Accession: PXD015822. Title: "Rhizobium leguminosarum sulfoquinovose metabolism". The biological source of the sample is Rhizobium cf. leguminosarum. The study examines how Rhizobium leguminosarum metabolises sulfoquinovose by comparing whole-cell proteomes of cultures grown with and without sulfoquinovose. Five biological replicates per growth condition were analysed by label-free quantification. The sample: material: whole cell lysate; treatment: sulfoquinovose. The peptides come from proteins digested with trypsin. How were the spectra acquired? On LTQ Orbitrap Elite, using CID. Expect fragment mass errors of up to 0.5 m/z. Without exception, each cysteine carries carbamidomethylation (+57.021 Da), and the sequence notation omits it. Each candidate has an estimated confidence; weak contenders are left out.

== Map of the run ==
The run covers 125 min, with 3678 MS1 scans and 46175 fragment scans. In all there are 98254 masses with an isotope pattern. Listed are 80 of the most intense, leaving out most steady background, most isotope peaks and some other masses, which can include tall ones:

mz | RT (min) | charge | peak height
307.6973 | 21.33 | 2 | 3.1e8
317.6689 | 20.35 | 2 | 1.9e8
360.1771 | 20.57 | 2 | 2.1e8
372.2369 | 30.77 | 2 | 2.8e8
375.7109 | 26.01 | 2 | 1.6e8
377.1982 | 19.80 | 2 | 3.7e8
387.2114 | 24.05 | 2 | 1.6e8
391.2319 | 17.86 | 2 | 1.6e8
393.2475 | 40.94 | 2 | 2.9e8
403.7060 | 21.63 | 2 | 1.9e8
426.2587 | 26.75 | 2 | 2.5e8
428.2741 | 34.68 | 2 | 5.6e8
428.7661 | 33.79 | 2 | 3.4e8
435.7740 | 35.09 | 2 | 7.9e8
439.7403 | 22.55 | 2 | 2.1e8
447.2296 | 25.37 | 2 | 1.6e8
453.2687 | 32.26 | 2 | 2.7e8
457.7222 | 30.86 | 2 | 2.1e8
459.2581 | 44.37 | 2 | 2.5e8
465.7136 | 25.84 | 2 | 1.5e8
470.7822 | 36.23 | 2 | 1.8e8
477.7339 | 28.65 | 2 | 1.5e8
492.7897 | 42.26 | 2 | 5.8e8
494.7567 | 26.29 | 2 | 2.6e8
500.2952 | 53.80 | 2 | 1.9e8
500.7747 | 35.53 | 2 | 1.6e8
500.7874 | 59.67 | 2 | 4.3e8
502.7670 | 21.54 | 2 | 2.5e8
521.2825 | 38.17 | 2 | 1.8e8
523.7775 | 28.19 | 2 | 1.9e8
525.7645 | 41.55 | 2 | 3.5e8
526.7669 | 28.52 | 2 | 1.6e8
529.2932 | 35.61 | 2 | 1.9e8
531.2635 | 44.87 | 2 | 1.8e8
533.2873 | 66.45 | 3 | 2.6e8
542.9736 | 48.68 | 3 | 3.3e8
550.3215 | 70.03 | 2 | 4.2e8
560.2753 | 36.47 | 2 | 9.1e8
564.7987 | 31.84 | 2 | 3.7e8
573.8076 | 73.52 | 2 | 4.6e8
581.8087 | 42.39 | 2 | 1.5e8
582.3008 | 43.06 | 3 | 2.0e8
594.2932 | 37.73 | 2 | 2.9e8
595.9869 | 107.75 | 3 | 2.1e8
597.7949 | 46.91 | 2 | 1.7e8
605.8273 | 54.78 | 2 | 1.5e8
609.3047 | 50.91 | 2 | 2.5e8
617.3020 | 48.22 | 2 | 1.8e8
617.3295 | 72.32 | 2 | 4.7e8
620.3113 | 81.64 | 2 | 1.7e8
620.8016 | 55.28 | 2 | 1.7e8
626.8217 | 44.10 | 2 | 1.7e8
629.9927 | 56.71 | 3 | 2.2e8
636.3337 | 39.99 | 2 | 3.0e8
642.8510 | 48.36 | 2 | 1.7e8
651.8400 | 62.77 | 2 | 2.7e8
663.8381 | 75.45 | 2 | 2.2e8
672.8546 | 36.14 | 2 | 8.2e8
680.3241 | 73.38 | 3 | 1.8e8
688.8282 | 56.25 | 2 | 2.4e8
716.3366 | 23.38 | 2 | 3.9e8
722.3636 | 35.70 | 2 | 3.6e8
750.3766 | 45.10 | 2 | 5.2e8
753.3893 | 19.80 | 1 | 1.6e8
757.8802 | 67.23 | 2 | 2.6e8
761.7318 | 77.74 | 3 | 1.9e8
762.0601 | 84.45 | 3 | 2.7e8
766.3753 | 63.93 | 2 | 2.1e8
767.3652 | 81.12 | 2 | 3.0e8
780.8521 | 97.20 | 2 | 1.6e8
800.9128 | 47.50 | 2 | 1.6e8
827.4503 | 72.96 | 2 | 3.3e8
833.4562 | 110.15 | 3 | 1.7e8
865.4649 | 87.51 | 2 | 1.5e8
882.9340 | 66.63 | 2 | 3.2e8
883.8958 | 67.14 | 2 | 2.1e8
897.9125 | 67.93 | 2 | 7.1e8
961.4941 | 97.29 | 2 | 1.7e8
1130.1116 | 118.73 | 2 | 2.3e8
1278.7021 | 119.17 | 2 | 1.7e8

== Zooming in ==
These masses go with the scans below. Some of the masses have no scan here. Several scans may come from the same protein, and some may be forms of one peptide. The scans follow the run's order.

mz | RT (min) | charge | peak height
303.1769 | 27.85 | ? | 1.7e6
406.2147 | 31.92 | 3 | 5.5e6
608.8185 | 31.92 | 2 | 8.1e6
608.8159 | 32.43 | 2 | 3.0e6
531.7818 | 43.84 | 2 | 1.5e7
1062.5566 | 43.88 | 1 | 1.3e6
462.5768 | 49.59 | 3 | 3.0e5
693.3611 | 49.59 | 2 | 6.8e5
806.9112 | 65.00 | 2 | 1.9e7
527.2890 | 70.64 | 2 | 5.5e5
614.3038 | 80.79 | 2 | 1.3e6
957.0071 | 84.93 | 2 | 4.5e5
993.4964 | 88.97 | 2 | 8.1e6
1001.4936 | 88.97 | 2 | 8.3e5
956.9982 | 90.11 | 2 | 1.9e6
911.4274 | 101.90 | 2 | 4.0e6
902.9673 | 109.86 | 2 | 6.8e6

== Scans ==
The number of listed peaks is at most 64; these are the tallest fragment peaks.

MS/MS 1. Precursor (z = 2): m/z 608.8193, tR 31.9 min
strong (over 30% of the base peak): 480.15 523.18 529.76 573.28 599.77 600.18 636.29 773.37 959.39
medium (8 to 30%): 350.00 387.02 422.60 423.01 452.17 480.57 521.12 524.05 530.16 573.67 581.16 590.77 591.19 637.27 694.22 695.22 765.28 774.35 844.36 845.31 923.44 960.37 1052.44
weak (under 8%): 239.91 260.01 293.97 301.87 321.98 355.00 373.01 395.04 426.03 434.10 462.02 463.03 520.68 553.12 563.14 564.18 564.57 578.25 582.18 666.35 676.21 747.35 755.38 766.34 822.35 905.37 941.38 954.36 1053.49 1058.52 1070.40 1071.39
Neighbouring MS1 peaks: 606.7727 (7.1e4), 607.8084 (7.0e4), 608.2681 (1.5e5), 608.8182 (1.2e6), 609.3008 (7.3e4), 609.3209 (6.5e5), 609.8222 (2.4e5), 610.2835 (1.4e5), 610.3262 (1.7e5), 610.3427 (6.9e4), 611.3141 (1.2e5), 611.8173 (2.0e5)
First choice: ASVDAHLAGTFK
Posterior probability: 99%
Other candidates: none found
Source protein: BMP family ABC transporter substrate-binding protein (A4U53_15435, A0A179BXS3, Rhizobium leguminosarum)
Fragment ions: y2 293.97, b4-H2O 355.00, b4 373.01, y3 395.04, y8++ 422.60, b5-H2O 426.03, y4-H2O 434.10, y4 452.17, y9++ 480.15, y5 523.18, y5 M+1 524.05, y10++ 529.76, b6-H2O 563.14, y11++ 573.28, b6 581.16, b6 M+1 582.18, prec-H2O++ 599.77, y6 636.29, y6 M+1 637.27, a7 666.35, b7-H2O 676.21, b7 694.22, b7 M+1 695.22, b8-H2O 747.35, y7-H2O 755.38, b8 765.28, b8 M+1 766.34, y7 773.37, y7 M+1 774.35, b9 822.35, y8 844.36, y8 M+1 845.31, b10-H2O 905.37, b10 923.44, y9-H2O 941.38, y9 959.39, y9 M+1 960.37, b11-H2O 1052.44, b11-H2O M+1 1053.49, y10 1058.52, b11 1070.40, b11 M+1 1071.39

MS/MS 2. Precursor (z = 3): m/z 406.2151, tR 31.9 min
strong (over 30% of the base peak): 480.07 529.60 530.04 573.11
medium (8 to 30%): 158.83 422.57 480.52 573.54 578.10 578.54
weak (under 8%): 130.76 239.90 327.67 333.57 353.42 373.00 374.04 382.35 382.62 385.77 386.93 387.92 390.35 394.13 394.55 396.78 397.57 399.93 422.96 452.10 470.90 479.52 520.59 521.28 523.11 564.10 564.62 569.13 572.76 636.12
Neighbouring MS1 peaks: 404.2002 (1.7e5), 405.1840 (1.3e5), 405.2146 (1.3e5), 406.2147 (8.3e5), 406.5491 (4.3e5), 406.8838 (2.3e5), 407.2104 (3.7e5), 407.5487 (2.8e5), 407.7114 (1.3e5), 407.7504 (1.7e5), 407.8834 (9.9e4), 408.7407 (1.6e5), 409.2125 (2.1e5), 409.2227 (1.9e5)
The same neutral mass as scan 1, in a different charge state and at about the same time. Recurring here: that scan's b4, y8++, y9++, y10++ and y11++.
First choice: ASVDAHLAGTFK
Posterior probability: 99%
Other candidates: none found
Source protein: BMP family ABC transporter substrate-binding protein (A4U53_15435, A0A179BXS3, Rhizobium leguminosarum)
Fragment ions: b2 158.83, b3-H2O 239.90, b4 373.00, y11+++ 382.62, y8++ 422.57, y9++ 480.07, y10++ 529.60, y11++ 573.11

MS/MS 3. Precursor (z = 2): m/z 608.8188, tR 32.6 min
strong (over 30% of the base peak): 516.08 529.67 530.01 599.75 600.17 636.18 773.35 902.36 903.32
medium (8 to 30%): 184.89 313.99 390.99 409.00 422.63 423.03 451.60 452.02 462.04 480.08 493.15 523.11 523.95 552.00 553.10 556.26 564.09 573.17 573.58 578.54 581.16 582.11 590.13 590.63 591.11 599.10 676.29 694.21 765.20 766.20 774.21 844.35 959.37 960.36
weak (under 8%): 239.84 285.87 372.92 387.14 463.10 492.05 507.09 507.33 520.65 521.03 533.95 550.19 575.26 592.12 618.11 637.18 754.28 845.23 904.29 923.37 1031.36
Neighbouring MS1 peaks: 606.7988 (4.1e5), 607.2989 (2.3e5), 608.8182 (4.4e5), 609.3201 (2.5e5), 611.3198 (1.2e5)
Same neutral mass as scan 2, at another charge. Recurring here: scan 2's b4, y8++, y9++, y10++ and y11++.
First choice: ASVDAHLAGTFK
Posterior probability: 99%
Other candidates: none found
Source protein: BMP family ABC transporter substrate-binding protein (A4U53_15435, A0A179BXS3, Rhizobium leguminosarum)
Fragment ions: b4 372.92, y7++ 387.14, y8++ 422.63, y4 452.02, y9++ 480.08, y10-H2O++ 520.65, y5 523.11, y5 M+1 523.95, y10++ 529.67, y11++ 573.17, b6 581.16, b6 M+1 582.11, prec-H2O++ 599.75, y6 636.18, y6 M+1 637.18, b7-H2O 676.29, b7 694.21, b8 765.20, b8 M+1 766.20, y7 773.35, y7 M+1 774.21, y8 844.35, y8 M+1 845.23, b10 923.37, y9 959.37, y9 M+1 960.36

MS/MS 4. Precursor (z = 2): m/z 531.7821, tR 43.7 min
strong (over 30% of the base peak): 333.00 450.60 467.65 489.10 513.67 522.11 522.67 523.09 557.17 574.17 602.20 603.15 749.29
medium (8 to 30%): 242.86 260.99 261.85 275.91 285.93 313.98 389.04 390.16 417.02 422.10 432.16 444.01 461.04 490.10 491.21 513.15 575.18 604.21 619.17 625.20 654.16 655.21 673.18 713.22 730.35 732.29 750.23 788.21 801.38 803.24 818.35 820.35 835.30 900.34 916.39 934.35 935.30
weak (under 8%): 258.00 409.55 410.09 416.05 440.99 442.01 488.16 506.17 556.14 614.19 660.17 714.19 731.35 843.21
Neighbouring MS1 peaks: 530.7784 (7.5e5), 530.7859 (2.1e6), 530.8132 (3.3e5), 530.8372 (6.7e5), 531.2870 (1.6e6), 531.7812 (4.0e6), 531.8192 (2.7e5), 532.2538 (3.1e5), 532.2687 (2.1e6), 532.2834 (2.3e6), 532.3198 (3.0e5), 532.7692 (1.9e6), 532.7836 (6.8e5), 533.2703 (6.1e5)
First choice: GANAFLGVADK
Posterior probability: 99%
Other candidates: none found
Source protein: BMP family ABC transporter substrate-binding protein (A4U53_15435, A0A179BXS3, Rhizobium leguminosarum)
Fragment ions: b3 242.86, a4 285.93, b4 313.98, y3 333.00, y4 432.16, b5-NH3 444.01, b5 461.04, y9++ 467.65, y5 489.10, y5 M+1 490.10, prec-H2O++ 522.67, b6-H2O 556.14, b6-NH3 557.17, b6 574.17, b6 M+1 575.18, y6 602.20, y6 M+1 603.15, b7-NH3 614.19, b8-NH3 713.22, b8-NH3 M+1 714.19, b8 730.35, y7-NH3 732.29, y7 749.29, y7 M+1 750.23, b9 801.38, y8 820.35, b10 or y9-H2O 916.39, y9 934.35, y9 M+1 935.30

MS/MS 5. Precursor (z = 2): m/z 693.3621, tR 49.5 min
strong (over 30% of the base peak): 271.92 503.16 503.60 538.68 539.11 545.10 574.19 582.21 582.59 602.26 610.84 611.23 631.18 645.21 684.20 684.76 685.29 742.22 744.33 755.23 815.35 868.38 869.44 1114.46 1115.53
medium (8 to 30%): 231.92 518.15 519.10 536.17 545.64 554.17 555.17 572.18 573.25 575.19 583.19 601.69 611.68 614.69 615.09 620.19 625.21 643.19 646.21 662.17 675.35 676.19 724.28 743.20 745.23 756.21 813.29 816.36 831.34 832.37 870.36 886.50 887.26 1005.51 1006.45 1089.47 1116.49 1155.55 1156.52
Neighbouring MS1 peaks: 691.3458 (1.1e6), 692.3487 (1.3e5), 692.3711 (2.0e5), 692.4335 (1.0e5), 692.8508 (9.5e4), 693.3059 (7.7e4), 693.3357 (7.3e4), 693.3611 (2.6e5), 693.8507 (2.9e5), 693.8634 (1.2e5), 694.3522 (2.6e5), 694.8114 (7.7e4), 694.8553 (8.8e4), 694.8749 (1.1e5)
First choice: RDPSVTVLHASGF
Posterior probability: 99%
Other candidates: none found
Source protein: BMP family ABC transporter substrate-binding protein (A4U53_15435, A0A179BXS3, Rhizobium leguminosarum)
Fragment ions: b2 271.92, b9++ 503.16, y5 518.15, b10++ 538.68, b5 555.17, b11++ 582.21, b12++ 610.84, y6 631.18, prec-H2O++ 684.20, b7 755.23, y8-H2O 813.29, y8 831.34, y8 M+1 832.37, b8 868.38, b9 1005.51, y11 1114.46

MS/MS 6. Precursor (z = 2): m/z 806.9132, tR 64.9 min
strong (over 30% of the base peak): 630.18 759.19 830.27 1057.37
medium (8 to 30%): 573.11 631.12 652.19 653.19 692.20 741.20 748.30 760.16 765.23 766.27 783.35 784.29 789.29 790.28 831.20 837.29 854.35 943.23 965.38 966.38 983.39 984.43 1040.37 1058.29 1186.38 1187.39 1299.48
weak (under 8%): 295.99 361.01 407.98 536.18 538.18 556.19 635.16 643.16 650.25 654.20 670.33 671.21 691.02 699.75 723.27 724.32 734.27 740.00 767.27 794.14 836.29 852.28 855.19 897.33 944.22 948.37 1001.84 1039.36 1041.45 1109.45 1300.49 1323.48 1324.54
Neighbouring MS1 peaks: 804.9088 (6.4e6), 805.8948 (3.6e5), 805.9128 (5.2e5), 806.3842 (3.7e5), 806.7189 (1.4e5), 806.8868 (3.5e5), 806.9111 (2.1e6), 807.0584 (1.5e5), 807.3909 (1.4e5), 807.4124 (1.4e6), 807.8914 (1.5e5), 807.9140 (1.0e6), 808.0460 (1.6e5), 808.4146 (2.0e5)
First choice: ITVLENIAEGPDADR
Posterior probability: 99%
Other candidates: none found
Source protein: BMP family ABC transporter substrate-binding protein (A4U53_15435, A0A179BXS3, Rhizobium leguminosarum)
Fragment ions: b3-H2O 295.99, y3 361.01, b5-H2O 538.18, b5 556.19, y5 573.11, y6 630.18, y6 M+1 631.12, y12++ 650.25, b6-H2O 652.19, b6-NH3 653.19, b6-NH3 M+1 654.20, b6 670.33, y13++ 699.75, y7-H2O or y14-H2O++ 741.20, y7 759.19, y7 M+1 760.16, b7-H2O 765.23, b7-NH3 766.27, b7-NH3 M+1 767.27, b7 783.35, b7 M+1 784.29, y8 830.27, y8 M+1 831.20, b8-H2O 836.29, b8-NH3 837.29, b8 854.35, b8 M+1 855.19, y9 943.23, y9 M+1 944.22, b9-H2O 965.38, b9 983.39, b9 M+1 984.43, y10-H2O 1039.36, b10 or y10-NH3 1040.37, y10 1057.37, y10 M+1 1058.29, a11 1109.45, y11 1186.38, y11 M+1 1187.39, y12 1299.48, y12 M+1 1300.49, b13 1323.48, b13 M+1 1324.54

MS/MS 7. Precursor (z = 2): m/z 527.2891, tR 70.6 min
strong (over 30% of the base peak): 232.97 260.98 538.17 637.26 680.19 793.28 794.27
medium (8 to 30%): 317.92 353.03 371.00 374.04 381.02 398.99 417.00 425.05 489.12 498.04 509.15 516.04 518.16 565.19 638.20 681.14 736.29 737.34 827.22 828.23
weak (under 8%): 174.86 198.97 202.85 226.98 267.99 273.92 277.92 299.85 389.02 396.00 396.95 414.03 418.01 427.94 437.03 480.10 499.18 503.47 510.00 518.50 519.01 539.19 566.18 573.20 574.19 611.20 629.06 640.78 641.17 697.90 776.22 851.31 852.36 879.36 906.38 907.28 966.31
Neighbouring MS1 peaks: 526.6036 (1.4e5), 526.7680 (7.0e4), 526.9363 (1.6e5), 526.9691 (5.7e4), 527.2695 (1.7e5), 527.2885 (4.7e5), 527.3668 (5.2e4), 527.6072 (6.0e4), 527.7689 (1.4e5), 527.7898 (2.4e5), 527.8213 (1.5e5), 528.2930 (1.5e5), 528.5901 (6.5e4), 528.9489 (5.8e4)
First choice: unknown

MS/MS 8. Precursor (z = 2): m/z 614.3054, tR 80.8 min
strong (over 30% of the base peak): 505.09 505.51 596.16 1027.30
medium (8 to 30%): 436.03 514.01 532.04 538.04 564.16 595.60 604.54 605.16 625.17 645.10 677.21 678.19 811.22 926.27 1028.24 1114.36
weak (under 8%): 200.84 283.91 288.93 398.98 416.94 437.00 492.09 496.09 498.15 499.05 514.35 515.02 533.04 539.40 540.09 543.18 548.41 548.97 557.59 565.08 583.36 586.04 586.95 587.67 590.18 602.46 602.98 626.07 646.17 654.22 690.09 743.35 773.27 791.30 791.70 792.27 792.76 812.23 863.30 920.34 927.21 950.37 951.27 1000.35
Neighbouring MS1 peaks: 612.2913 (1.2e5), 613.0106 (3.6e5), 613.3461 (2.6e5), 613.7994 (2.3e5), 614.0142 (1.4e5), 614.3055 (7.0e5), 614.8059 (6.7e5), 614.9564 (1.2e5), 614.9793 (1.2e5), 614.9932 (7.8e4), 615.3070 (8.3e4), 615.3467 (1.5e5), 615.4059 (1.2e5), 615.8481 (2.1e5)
First choice: ISTDWSPFFK
Posterior probability: 99%
Other candidates: none found
Source protein: BMP family ABC transporter substrate-binding protein (A4U53_15435, A0A179BXS3, Rhizobium leguminosarum)
Fragment ions: b2 200.84, b3-H2O 283.91, b4-H2O 398.98, b4 416.94, y8-H2O++ 505.09, y8++ 514.01, y4 538.04, y9++ 557.59, b5 602.98, prec-H2O++ 605.16, y5 625.17, y5 M+1 626.07, b6 690.09, y6 811.22, y6 M+1 812.23, y7 926.27, y7 M+1 927.21, y8 1027.30, y8 M+1 1028.24, y9 1114.36

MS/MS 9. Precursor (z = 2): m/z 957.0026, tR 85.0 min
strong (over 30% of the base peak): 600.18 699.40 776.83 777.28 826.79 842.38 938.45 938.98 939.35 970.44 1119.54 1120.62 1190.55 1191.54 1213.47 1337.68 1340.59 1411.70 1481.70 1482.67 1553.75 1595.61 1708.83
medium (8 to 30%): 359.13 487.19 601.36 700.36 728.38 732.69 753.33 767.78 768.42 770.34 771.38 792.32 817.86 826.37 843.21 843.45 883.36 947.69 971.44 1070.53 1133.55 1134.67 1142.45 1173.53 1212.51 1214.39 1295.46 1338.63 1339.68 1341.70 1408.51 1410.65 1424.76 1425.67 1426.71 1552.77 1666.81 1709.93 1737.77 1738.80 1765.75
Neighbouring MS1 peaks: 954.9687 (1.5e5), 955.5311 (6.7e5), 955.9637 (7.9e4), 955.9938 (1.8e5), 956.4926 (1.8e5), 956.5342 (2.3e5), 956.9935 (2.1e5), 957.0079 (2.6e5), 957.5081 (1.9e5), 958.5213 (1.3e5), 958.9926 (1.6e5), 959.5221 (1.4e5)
First choice: FLVAGSFGYQNGALQIAR isolated at M+1
Posterior probability: 80%
Other candidates: FLVAGSFGYQN[Deamidated]GALQIAR [10%]
The extra dalton could be deamidation or an isotope peak.
Source protein: BMP family ABC transporter substrate-binding protein (A4U53_15435, A0A179BXS3, Rhizobium leguminosarum)
Fragment ions (first sequence): y3 359.13, y4 487.19, y5 600.18, y5 M+1 601.36, y7 728.38, y15++ 777.28, y16++ 826.79, y8 842.38, y8 M+1 843.21, y17++ 883.36, prec-H2O++ 947.69, y9 970.44, y9 M+1 971.44, b10 1070.53, y10 1133.55, y10 M+1 1134.67, y11-NH3 1173.53, y11 1190.55, y11 M+1 1191.54, b13-NH3 1295.46, y12 1337.68, y12 M+1 1338.63, y13 1424.76, b14 1425.67, b14 M+1 1426.71, y14 1481.70, y14 M+1 1482.67, y15 1552.77, b15 1553.75, b16 1666.81, b17 1737.77, b17 M+1 1738.80

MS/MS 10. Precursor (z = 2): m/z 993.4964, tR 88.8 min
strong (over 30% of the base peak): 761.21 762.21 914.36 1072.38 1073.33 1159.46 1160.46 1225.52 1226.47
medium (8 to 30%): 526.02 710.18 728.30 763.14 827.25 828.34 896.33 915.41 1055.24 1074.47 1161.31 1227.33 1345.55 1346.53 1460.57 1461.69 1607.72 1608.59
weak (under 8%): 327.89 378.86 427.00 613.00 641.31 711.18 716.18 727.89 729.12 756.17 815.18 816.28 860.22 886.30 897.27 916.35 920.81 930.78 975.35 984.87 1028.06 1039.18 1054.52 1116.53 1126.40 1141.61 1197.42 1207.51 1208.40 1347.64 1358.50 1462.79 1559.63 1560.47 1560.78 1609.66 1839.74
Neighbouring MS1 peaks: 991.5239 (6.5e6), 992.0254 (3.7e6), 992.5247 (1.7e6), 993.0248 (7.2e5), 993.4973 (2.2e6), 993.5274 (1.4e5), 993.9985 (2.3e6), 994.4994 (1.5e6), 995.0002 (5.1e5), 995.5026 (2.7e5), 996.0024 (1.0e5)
First choice: VVEVVDWSPDVPADVMTK
Posterior probability: 99%
Other candidates: none found
Source protein: BMP family ABC transporter substrate-binding protein (A4U53_15435, A0A179BXS3, Rhizobium leguminosarum)
Fragment ions: b6 641.31, y7 761.21, y7 M+1 762.21, b7 827.25, y8 860.22, a8 886.30, b8-H2O 896.33, b8-H2O M+1 897.27, b8 914.36, b8 M+1 915.41, y9 975.35, y10-H2O 1054.52, y10 1072.38, y10 M+1 1073.33, b10 1126.40, y11 1159.46, y11 M+1 1160.46, a11 1197.42, b11-H2O 1207.51, b11 1225.52, b11 M+1 1226.47, y12 1345.55, y12 M+1 1346.53, y13 1460.57, y14 1559.63, y14 M+1 1560.47, b15 1607.72, b15 M+1 1608.59, b17 1839.74

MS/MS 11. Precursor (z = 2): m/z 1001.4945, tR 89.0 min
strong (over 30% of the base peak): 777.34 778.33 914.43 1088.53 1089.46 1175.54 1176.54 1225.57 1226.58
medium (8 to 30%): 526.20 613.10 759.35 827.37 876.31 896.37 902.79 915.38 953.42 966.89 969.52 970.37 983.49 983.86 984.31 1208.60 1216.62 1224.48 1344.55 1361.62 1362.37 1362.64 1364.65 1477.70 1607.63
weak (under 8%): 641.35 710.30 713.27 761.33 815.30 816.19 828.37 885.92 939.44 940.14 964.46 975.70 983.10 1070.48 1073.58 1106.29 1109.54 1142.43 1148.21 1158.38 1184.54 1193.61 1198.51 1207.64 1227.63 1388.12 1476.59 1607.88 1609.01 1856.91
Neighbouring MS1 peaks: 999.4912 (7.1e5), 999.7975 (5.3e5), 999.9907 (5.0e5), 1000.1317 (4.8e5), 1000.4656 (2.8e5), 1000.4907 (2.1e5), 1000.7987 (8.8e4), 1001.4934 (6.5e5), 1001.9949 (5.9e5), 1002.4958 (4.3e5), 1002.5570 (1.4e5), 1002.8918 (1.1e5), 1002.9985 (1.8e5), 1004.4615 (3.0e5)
Against scan 10, the neutral mass is about 16.00 Da heavier. Shared peaks include scan 10's b6, b7, b8, b11 and b15. Moved by the same mass: that scan's y7 to 777.34, y8 to 876.31, y10 to 1088.53, y11 to 1175.54, y12 to 1361.62.
First choice: VVEVVDWSPDVPADVM[Oxidation]TK
Posterior probability: 90%
Other candidates: none found
Source protein: BMP family ABC transporter substrate-binding protein (A4U53_15435, A0A179BXS3, Rhizobium leguminosarum)
Fragment ions: b5 526.20, b6 641.35, y7-H2O 759.35, y7 777.34, y7 M+1 778.33, b7 827.37, b7 M+1 828.37, y8 876.31, b8-H2O 896.37, y16++ 902.79, b8 914.43, b8 M+1 915.38, a9 983.49, y10-H2O 1070.48, y10 1088.53, y10 M+1 1089.46, y11 1175.54, y11 M+1 1176.54, b11-H2O 1207.64, b11 1225.57, b11 M+1 1226.58, y12-NH3 1344.55, y12 1361.62, y13 1476.59, b15 1607.63

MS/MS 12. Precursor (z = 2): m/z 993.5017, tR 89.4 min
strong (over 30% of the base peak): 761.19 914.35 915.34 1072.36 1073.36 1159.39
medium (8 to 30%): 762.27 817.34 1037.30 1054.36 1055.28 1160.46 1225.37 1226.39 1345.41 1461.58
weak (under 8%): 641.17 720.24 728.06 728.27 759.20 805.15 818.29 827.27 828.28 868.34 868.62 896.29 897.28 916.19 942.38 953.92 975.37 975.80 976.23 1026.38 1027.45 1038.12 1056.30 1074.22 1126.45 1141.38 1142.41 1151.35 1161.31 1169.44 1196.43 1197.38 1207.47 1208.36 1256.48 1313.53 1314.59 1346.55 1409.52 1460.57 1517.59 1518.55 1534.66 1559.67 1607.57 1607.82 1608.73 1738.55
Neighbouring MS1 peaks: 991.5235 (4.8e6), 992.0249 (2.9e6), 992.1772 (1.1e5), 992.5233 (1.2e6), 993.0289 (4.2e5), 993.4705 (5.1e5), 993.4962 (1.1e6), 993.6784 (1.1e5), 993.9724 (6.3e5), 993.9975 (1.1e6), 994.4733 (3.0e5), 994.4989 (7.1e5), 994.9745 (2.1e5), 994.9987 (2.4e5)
The same precursor as scan 10. Recurring here: scan 10's b15, y7, y9, y10, y11, y12, y13 and y14.
First choice: VVEVVDWSPDVPADVMTK
Posterior probability: 99%
Other candidates: none found
Source protein: BMP family ABC transporter substrate-binding protein (A4U53_15435, A0A179BXS3, Rhizobium leguminosarum)
Fragment ions: b6 641.17, y7 761.19, y7 M+1 762.27, b7 827.27, b8-H2O 896.29, b8 914.35, b8 M+1 915.34, y9 975.37, y10-H2O 1054.36, y10 1072.36, y10 M+1 1073.36, b10 1126.45, y11-H2O 1141.38, y11 1159.39, y11 M+1 1160.46, b11-H2O 1207.47, b11 1225.37, b11 M+1 1226.39, y12 1345.41, y12 M+1 1346.55, y13 1460.57, y14 1559.67, b15 1607.57, b16 1738.55

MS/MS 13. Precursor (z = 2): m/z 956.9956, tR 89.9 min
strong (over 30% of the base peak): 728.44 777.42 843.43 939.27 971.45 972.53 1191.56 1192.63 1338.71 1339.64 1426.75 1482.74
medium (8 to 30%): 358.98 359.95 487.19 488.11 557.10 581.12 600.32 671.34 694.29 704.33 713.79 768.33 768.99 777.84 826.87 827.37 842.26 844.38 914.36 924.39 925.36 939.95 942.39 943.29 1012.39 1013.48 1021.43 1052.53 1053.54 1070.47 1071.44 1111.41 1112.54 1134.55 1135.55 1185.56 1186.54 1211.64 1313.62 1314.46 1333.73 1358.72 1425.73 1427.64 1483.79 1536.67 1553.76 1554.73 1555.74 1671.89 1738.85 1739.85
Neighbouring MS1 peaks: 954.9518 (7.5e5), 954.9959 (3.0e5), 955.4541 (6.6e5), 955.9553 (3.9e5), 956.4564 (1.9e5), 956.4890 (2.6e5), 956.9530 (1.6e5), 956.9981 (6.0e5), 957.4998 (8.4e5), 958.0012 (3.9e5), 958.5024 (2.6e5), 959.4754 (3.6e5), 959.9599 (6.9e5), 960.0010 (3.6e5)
First choice: FLVAGSFGYQN[Deamidated]GALQIAR
Posterior probability: 99%
Other candidates: none found
Source protein: BMP family ABC transporter substrate-binding protein (A4U53_15435, A0A179BXS3, Rhizobium leguminosarum)
Fragment ions: y4 487.19, y5 600.32, y6 671.34, a7 694.29, b7-H2O 704.33, y7 728.44, y15++ 777.42, y16++ 826.87, y8 843.43, y8 M+1 844.38, b9-H2O 924.39, b9-H2O M+1 925.36, b9 942.39, b9 M+1 943.29, y9 971.45, y9 M+1 972.53, b10-H2O 1052.53, b10 1070.47, b10 M+1 1071.44, y10 1134.55, y10 M+1 1135.55, b11 1185.56, b11 M+1 1186.54, y11 1191.56, y11 M+1 1192.63, b13 1313.62, b13 M+1 1314.46, y12 1338.71, y12 M+1 1339.64, y13 1425.73, b14 1426.75, b14 M+1 1427.64, y14 1482.74, y14 M+1 1483.79, b15-H2O or y15-NH3 1536.67, y15 1553.76, b15 1554.73, b15 M+1 1555.74, b17 1738.85, b17 M+1 1739.85

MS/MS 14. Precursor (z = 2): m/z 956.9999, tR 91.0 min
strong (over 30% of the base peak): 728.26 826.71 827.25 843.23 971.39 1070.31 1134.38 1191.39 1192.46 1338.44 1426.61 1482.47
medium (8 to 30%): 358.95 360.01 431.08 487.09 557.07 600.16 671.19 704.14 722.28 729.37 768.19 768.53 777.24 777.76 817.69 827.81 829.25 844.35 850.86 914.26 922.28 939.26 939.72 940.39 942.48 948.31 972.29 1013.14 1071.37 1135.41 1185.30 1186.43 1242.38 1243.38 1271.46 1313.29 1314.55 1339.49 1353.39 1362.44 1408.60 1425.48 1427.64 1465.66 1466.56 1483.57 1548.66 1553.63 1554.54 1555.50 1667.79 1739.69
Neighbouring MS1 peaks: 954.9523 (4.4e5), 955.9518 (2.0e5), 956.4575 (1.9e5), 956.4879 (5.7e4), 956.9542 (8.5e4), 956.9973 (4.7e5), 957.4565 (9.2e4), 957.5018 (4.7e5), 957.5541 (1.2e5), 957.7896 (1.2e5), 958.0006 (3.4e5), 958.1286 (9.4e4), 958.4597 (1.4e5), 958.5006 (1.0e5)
The same precursor as scan 13. Shared peaks include scan 13's y10, y11, y12, y13, y14, y15, y15++ and y16++.
First choice: FLVAGSFGYQN[Deamidated]GALQIAR
Posterior probability: 95%
Other candidates: none found
Source protein: BMP family ABC transporter substrate-binding protein (A4U53_15435, A0A179BXS3, Rhizobium leguminosarum)
Fragment ions: y3 358.95, b3 360.01, b4 431.08, y4 487.09, b6-H2O 557.07, y5 600.16, y6 671.19, b7-H2O 704.14, b7 722.28, y7 728.26, y7 M+1 729.37, y15++ 777.24, y16++ 826.71, y8 843.23, y8 M+1 844.35, a9 914.26, y9 971.39, y9 M+1 972.29, b10 1070.31, b10 M+1 1071.37, y10 1134.38, y10 M+1 1135.41, b11 1185.30, b11 M+1 1186.43, y11 1191.39, y11 M+1 1192.46, b12 1242.38, b12 M+1 1243.38, b13 1313.29, y12 1338.44, y12 M+1 1339.49, y13 1425.48, b14 1426.61, b14 M+1 1427.64, y14 1482.47, y14 M+1 1483.57, y15 1553.63, b15 1554.54, b15 M+1 1555.50, b16 1667.79

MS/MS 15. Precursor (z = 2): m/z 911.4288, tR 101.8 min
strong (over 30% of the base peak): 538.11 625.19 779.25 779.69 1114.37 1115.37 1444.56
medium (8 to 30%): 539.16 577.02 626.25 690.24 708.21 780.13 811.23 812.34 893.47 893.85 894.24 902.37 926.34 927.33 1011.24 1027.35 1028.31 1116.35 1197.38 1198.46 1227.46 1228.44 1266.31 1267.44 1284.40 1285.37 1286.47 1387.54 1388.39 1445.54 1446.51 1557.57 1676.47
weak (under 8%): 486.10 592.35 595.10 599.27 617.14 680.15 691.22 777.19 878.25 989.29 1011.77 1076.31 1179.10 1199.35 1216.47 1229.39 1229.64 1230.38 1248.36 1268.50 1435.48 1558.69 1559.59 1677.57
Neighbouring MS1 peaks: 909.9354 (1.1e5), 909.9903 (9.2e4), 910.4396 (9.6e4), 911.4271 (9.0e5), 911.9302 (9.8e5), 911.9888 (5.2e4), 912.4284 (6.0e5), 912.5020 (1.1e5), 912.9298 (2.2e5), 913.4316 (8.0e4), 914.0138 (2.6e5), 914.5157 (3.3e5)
Relative to scan 8, the neutral mass is about 594.25 Da heavier. The peaks in common include scan 8's y4, y5, y6, y7, y8 and y9. Shifted by that mass: scan 8's b4 to 1011.24 (b9 here), b5 to 1197.38 (b10 here), b6 to 1284.40 (b11 here).
First choice: TYLGCISTDWSPFFK
Posterior probability: 99%
Other candidates: none found
Source protein: BMP family ABC transporter substrate-binding protein (A4U53_15435, A0A179BXS3, Rhizobium leguminosarum)
Fragment ions: y4 538.11, y4 M+1 539.16, b5-H2O 577.02, b5 595.10, y5 625.19, y5 M+1 626.25, a6 680.15, b6-H2O 690.24, b6 708.21, b7-H2O 777.19, y13++ 779.25, y6 811.23, y6 M+1 812.34, b8-H2O 878.25, prec-H2O++ 902.37, y7 926.34, y7 M+1 927.33, b9 1011.24, y8 1027.35, y8 M+1 1028.31, y9 1114.37, y9 M+1 1115.37, b10 1197.38, b10 M+1 1198.46, y10 1227.46, y10 M+1 1228.44, b11 1284.40, y11 1387.54, y11 M+1 1388.39, y12 1444.56, y12 M+1 1445.54, y13 1557.57, y13 M+1 1558.69

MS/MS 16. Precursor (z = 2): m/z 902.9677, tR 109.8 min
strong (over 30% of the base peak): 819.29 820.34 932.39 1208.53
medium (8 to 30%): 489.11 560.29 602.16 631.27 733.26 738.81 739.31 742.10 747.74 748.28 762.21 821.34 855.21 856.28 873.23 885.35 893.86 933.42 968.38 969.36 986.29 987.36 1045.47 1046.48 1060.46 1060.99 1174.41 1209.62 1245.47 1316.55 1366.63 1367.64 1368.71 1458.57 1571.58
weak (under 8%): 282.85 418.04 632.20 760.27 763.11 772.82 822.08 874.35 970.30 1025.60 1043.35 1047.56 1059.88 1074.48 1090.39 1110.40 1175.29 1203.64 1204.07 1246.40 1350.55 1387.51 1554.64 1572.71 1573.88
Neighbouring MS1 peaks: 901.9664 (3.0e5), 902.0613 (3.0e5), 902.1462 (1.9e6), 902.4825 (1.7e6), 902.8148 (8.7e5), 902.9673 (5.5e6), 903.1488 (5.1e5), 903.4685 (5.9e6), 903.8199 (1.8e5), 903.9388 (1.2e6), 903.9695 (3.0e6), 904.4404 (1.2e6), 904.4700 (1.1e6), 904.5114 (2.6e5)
First choice: YFQGTYLLGMAAAALSK
Posterior probability: 99%
Other candidates: none found
Source protein: BMP family ABC transporter substrate-binding protein (A4U53_15435, A0A179BXS3, Rhizobium leguminosarum)
Fragment ions: y4 418.04, y5 489.11, y6 560.29, y7 631.27, y7 M+1 632.20, y15-H2O++ 738.81, b6-H2O 742.10, y15++ 747.74, b6 760.27, y8 762.21, y8 M+1 763.11, y9 819.29, y9 M+1 820.34, b7-H2O 855.21, b7 873.23, b7 M+1 874.35, prec-H2O++ 893.86, y10 932.39, y10 M+1 933.42, b8-H2O 968.38, b8 986.29, b8 M+1 987.36, b9 1043.35, y11 1045.47, y11 M+1 1046.48, b10 1174.41, b10 M+1 1175.29, y12 1208.53, y12 M+1 1209.62, b11 1245.47, b11 M+1 1246.40, b12 1316.55, y14 1366.63, y14 M+1 1367.64, b13 1387.51, b14 1458.57, b15-NH3 1554.64, b15 1571.58, b15 M+1 1572.71

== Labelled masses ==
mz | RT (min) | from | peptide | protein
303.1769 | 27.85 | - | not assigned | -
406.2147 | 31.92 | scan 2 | ASVDAHLAGTFK | BMP family ABC transporter substrate-binding protein (A0A179BXS3)
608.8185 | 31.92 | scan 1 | ASVDAHLAGTFK | BMP family ABC transporter substrate-binding protein (A0A179BXS3)
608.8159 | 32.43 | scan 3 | ASVDAHLAGTFK | BMP family ABC transporter substrate-binding protein (A0A179BXS3)
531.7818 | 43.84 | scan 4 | GANAFLGVADK | BMP family ABC transporter substrate-binding protein (A0A179BXS3)
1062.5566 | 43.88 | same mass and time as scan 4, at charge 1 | GANAFLGVADK | BMP family ABC transporter substrate-binding protein (A0A179BXS3)
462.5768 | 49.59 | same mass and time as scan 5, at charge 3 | RDPSVTVLHASGF | BMP family ABC transporter substrate-binding protein (A0A179BXS3)
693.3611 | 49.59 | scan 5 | RDPSVTVLHASGF | BMP family ABC transporter substrate-binding protein (A0A179BXS3)
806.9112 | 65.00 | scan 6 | ITVLENIAEGPDADR | BMP family ABC transporter substrate-binding protein (A0A179BXS3)
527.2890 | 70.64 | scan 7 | not assigned | -
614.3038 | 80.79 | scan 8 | ISTDWSPFFK | BMP family ABC transporter substrate-binding protein (A0A179BXS3)
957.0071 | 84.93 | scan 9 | FLVAGSFGYQNGALQIAR isolated at M+1 (uncertain) | BMP family ABC transporter substrate-binding protein (A0A179BXS3)
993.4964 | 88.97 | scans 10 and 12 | VVEVVDWSPDVPADVMTK | BMP family ABC transporter substrate-binding protein (A0A179BXS3)
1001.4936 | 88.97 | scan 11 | VVEVVDWSPDVPADVM[Oxidation]TK | BMP family ABC transporter substrate-binding protein (A0A179BXS3)
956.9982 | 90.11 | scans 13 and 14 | FLVAGSFGYQN[Deamidated]GALQIAR | BMP family ABC transporter substrate-binding protein (A0A179BXS3)
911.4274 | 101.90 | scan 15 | TYLGCISTDWSPFFK | BMP family ABC transporter substrate-binding protein (A0A179BXS3)
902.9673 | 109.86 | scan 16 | YFQGTYLLGMAAAALSK | BMP family ABC transporter substrate-binding protein (A0A179BXS3)

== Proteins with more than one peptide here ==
- Scans 1, 2, 3, 4, 5, 6, 8, 9, 10, 11, 12, 13, 14, 15 and 16: 9 peptides of BMP family ABC transporter substrate-binding protein (A4U53_15435, A0A179BXS3, Rhizobium leguminosarum). These scans cover residues 70-84, 96-126, 139-155 and 254-309 of its 365 residues.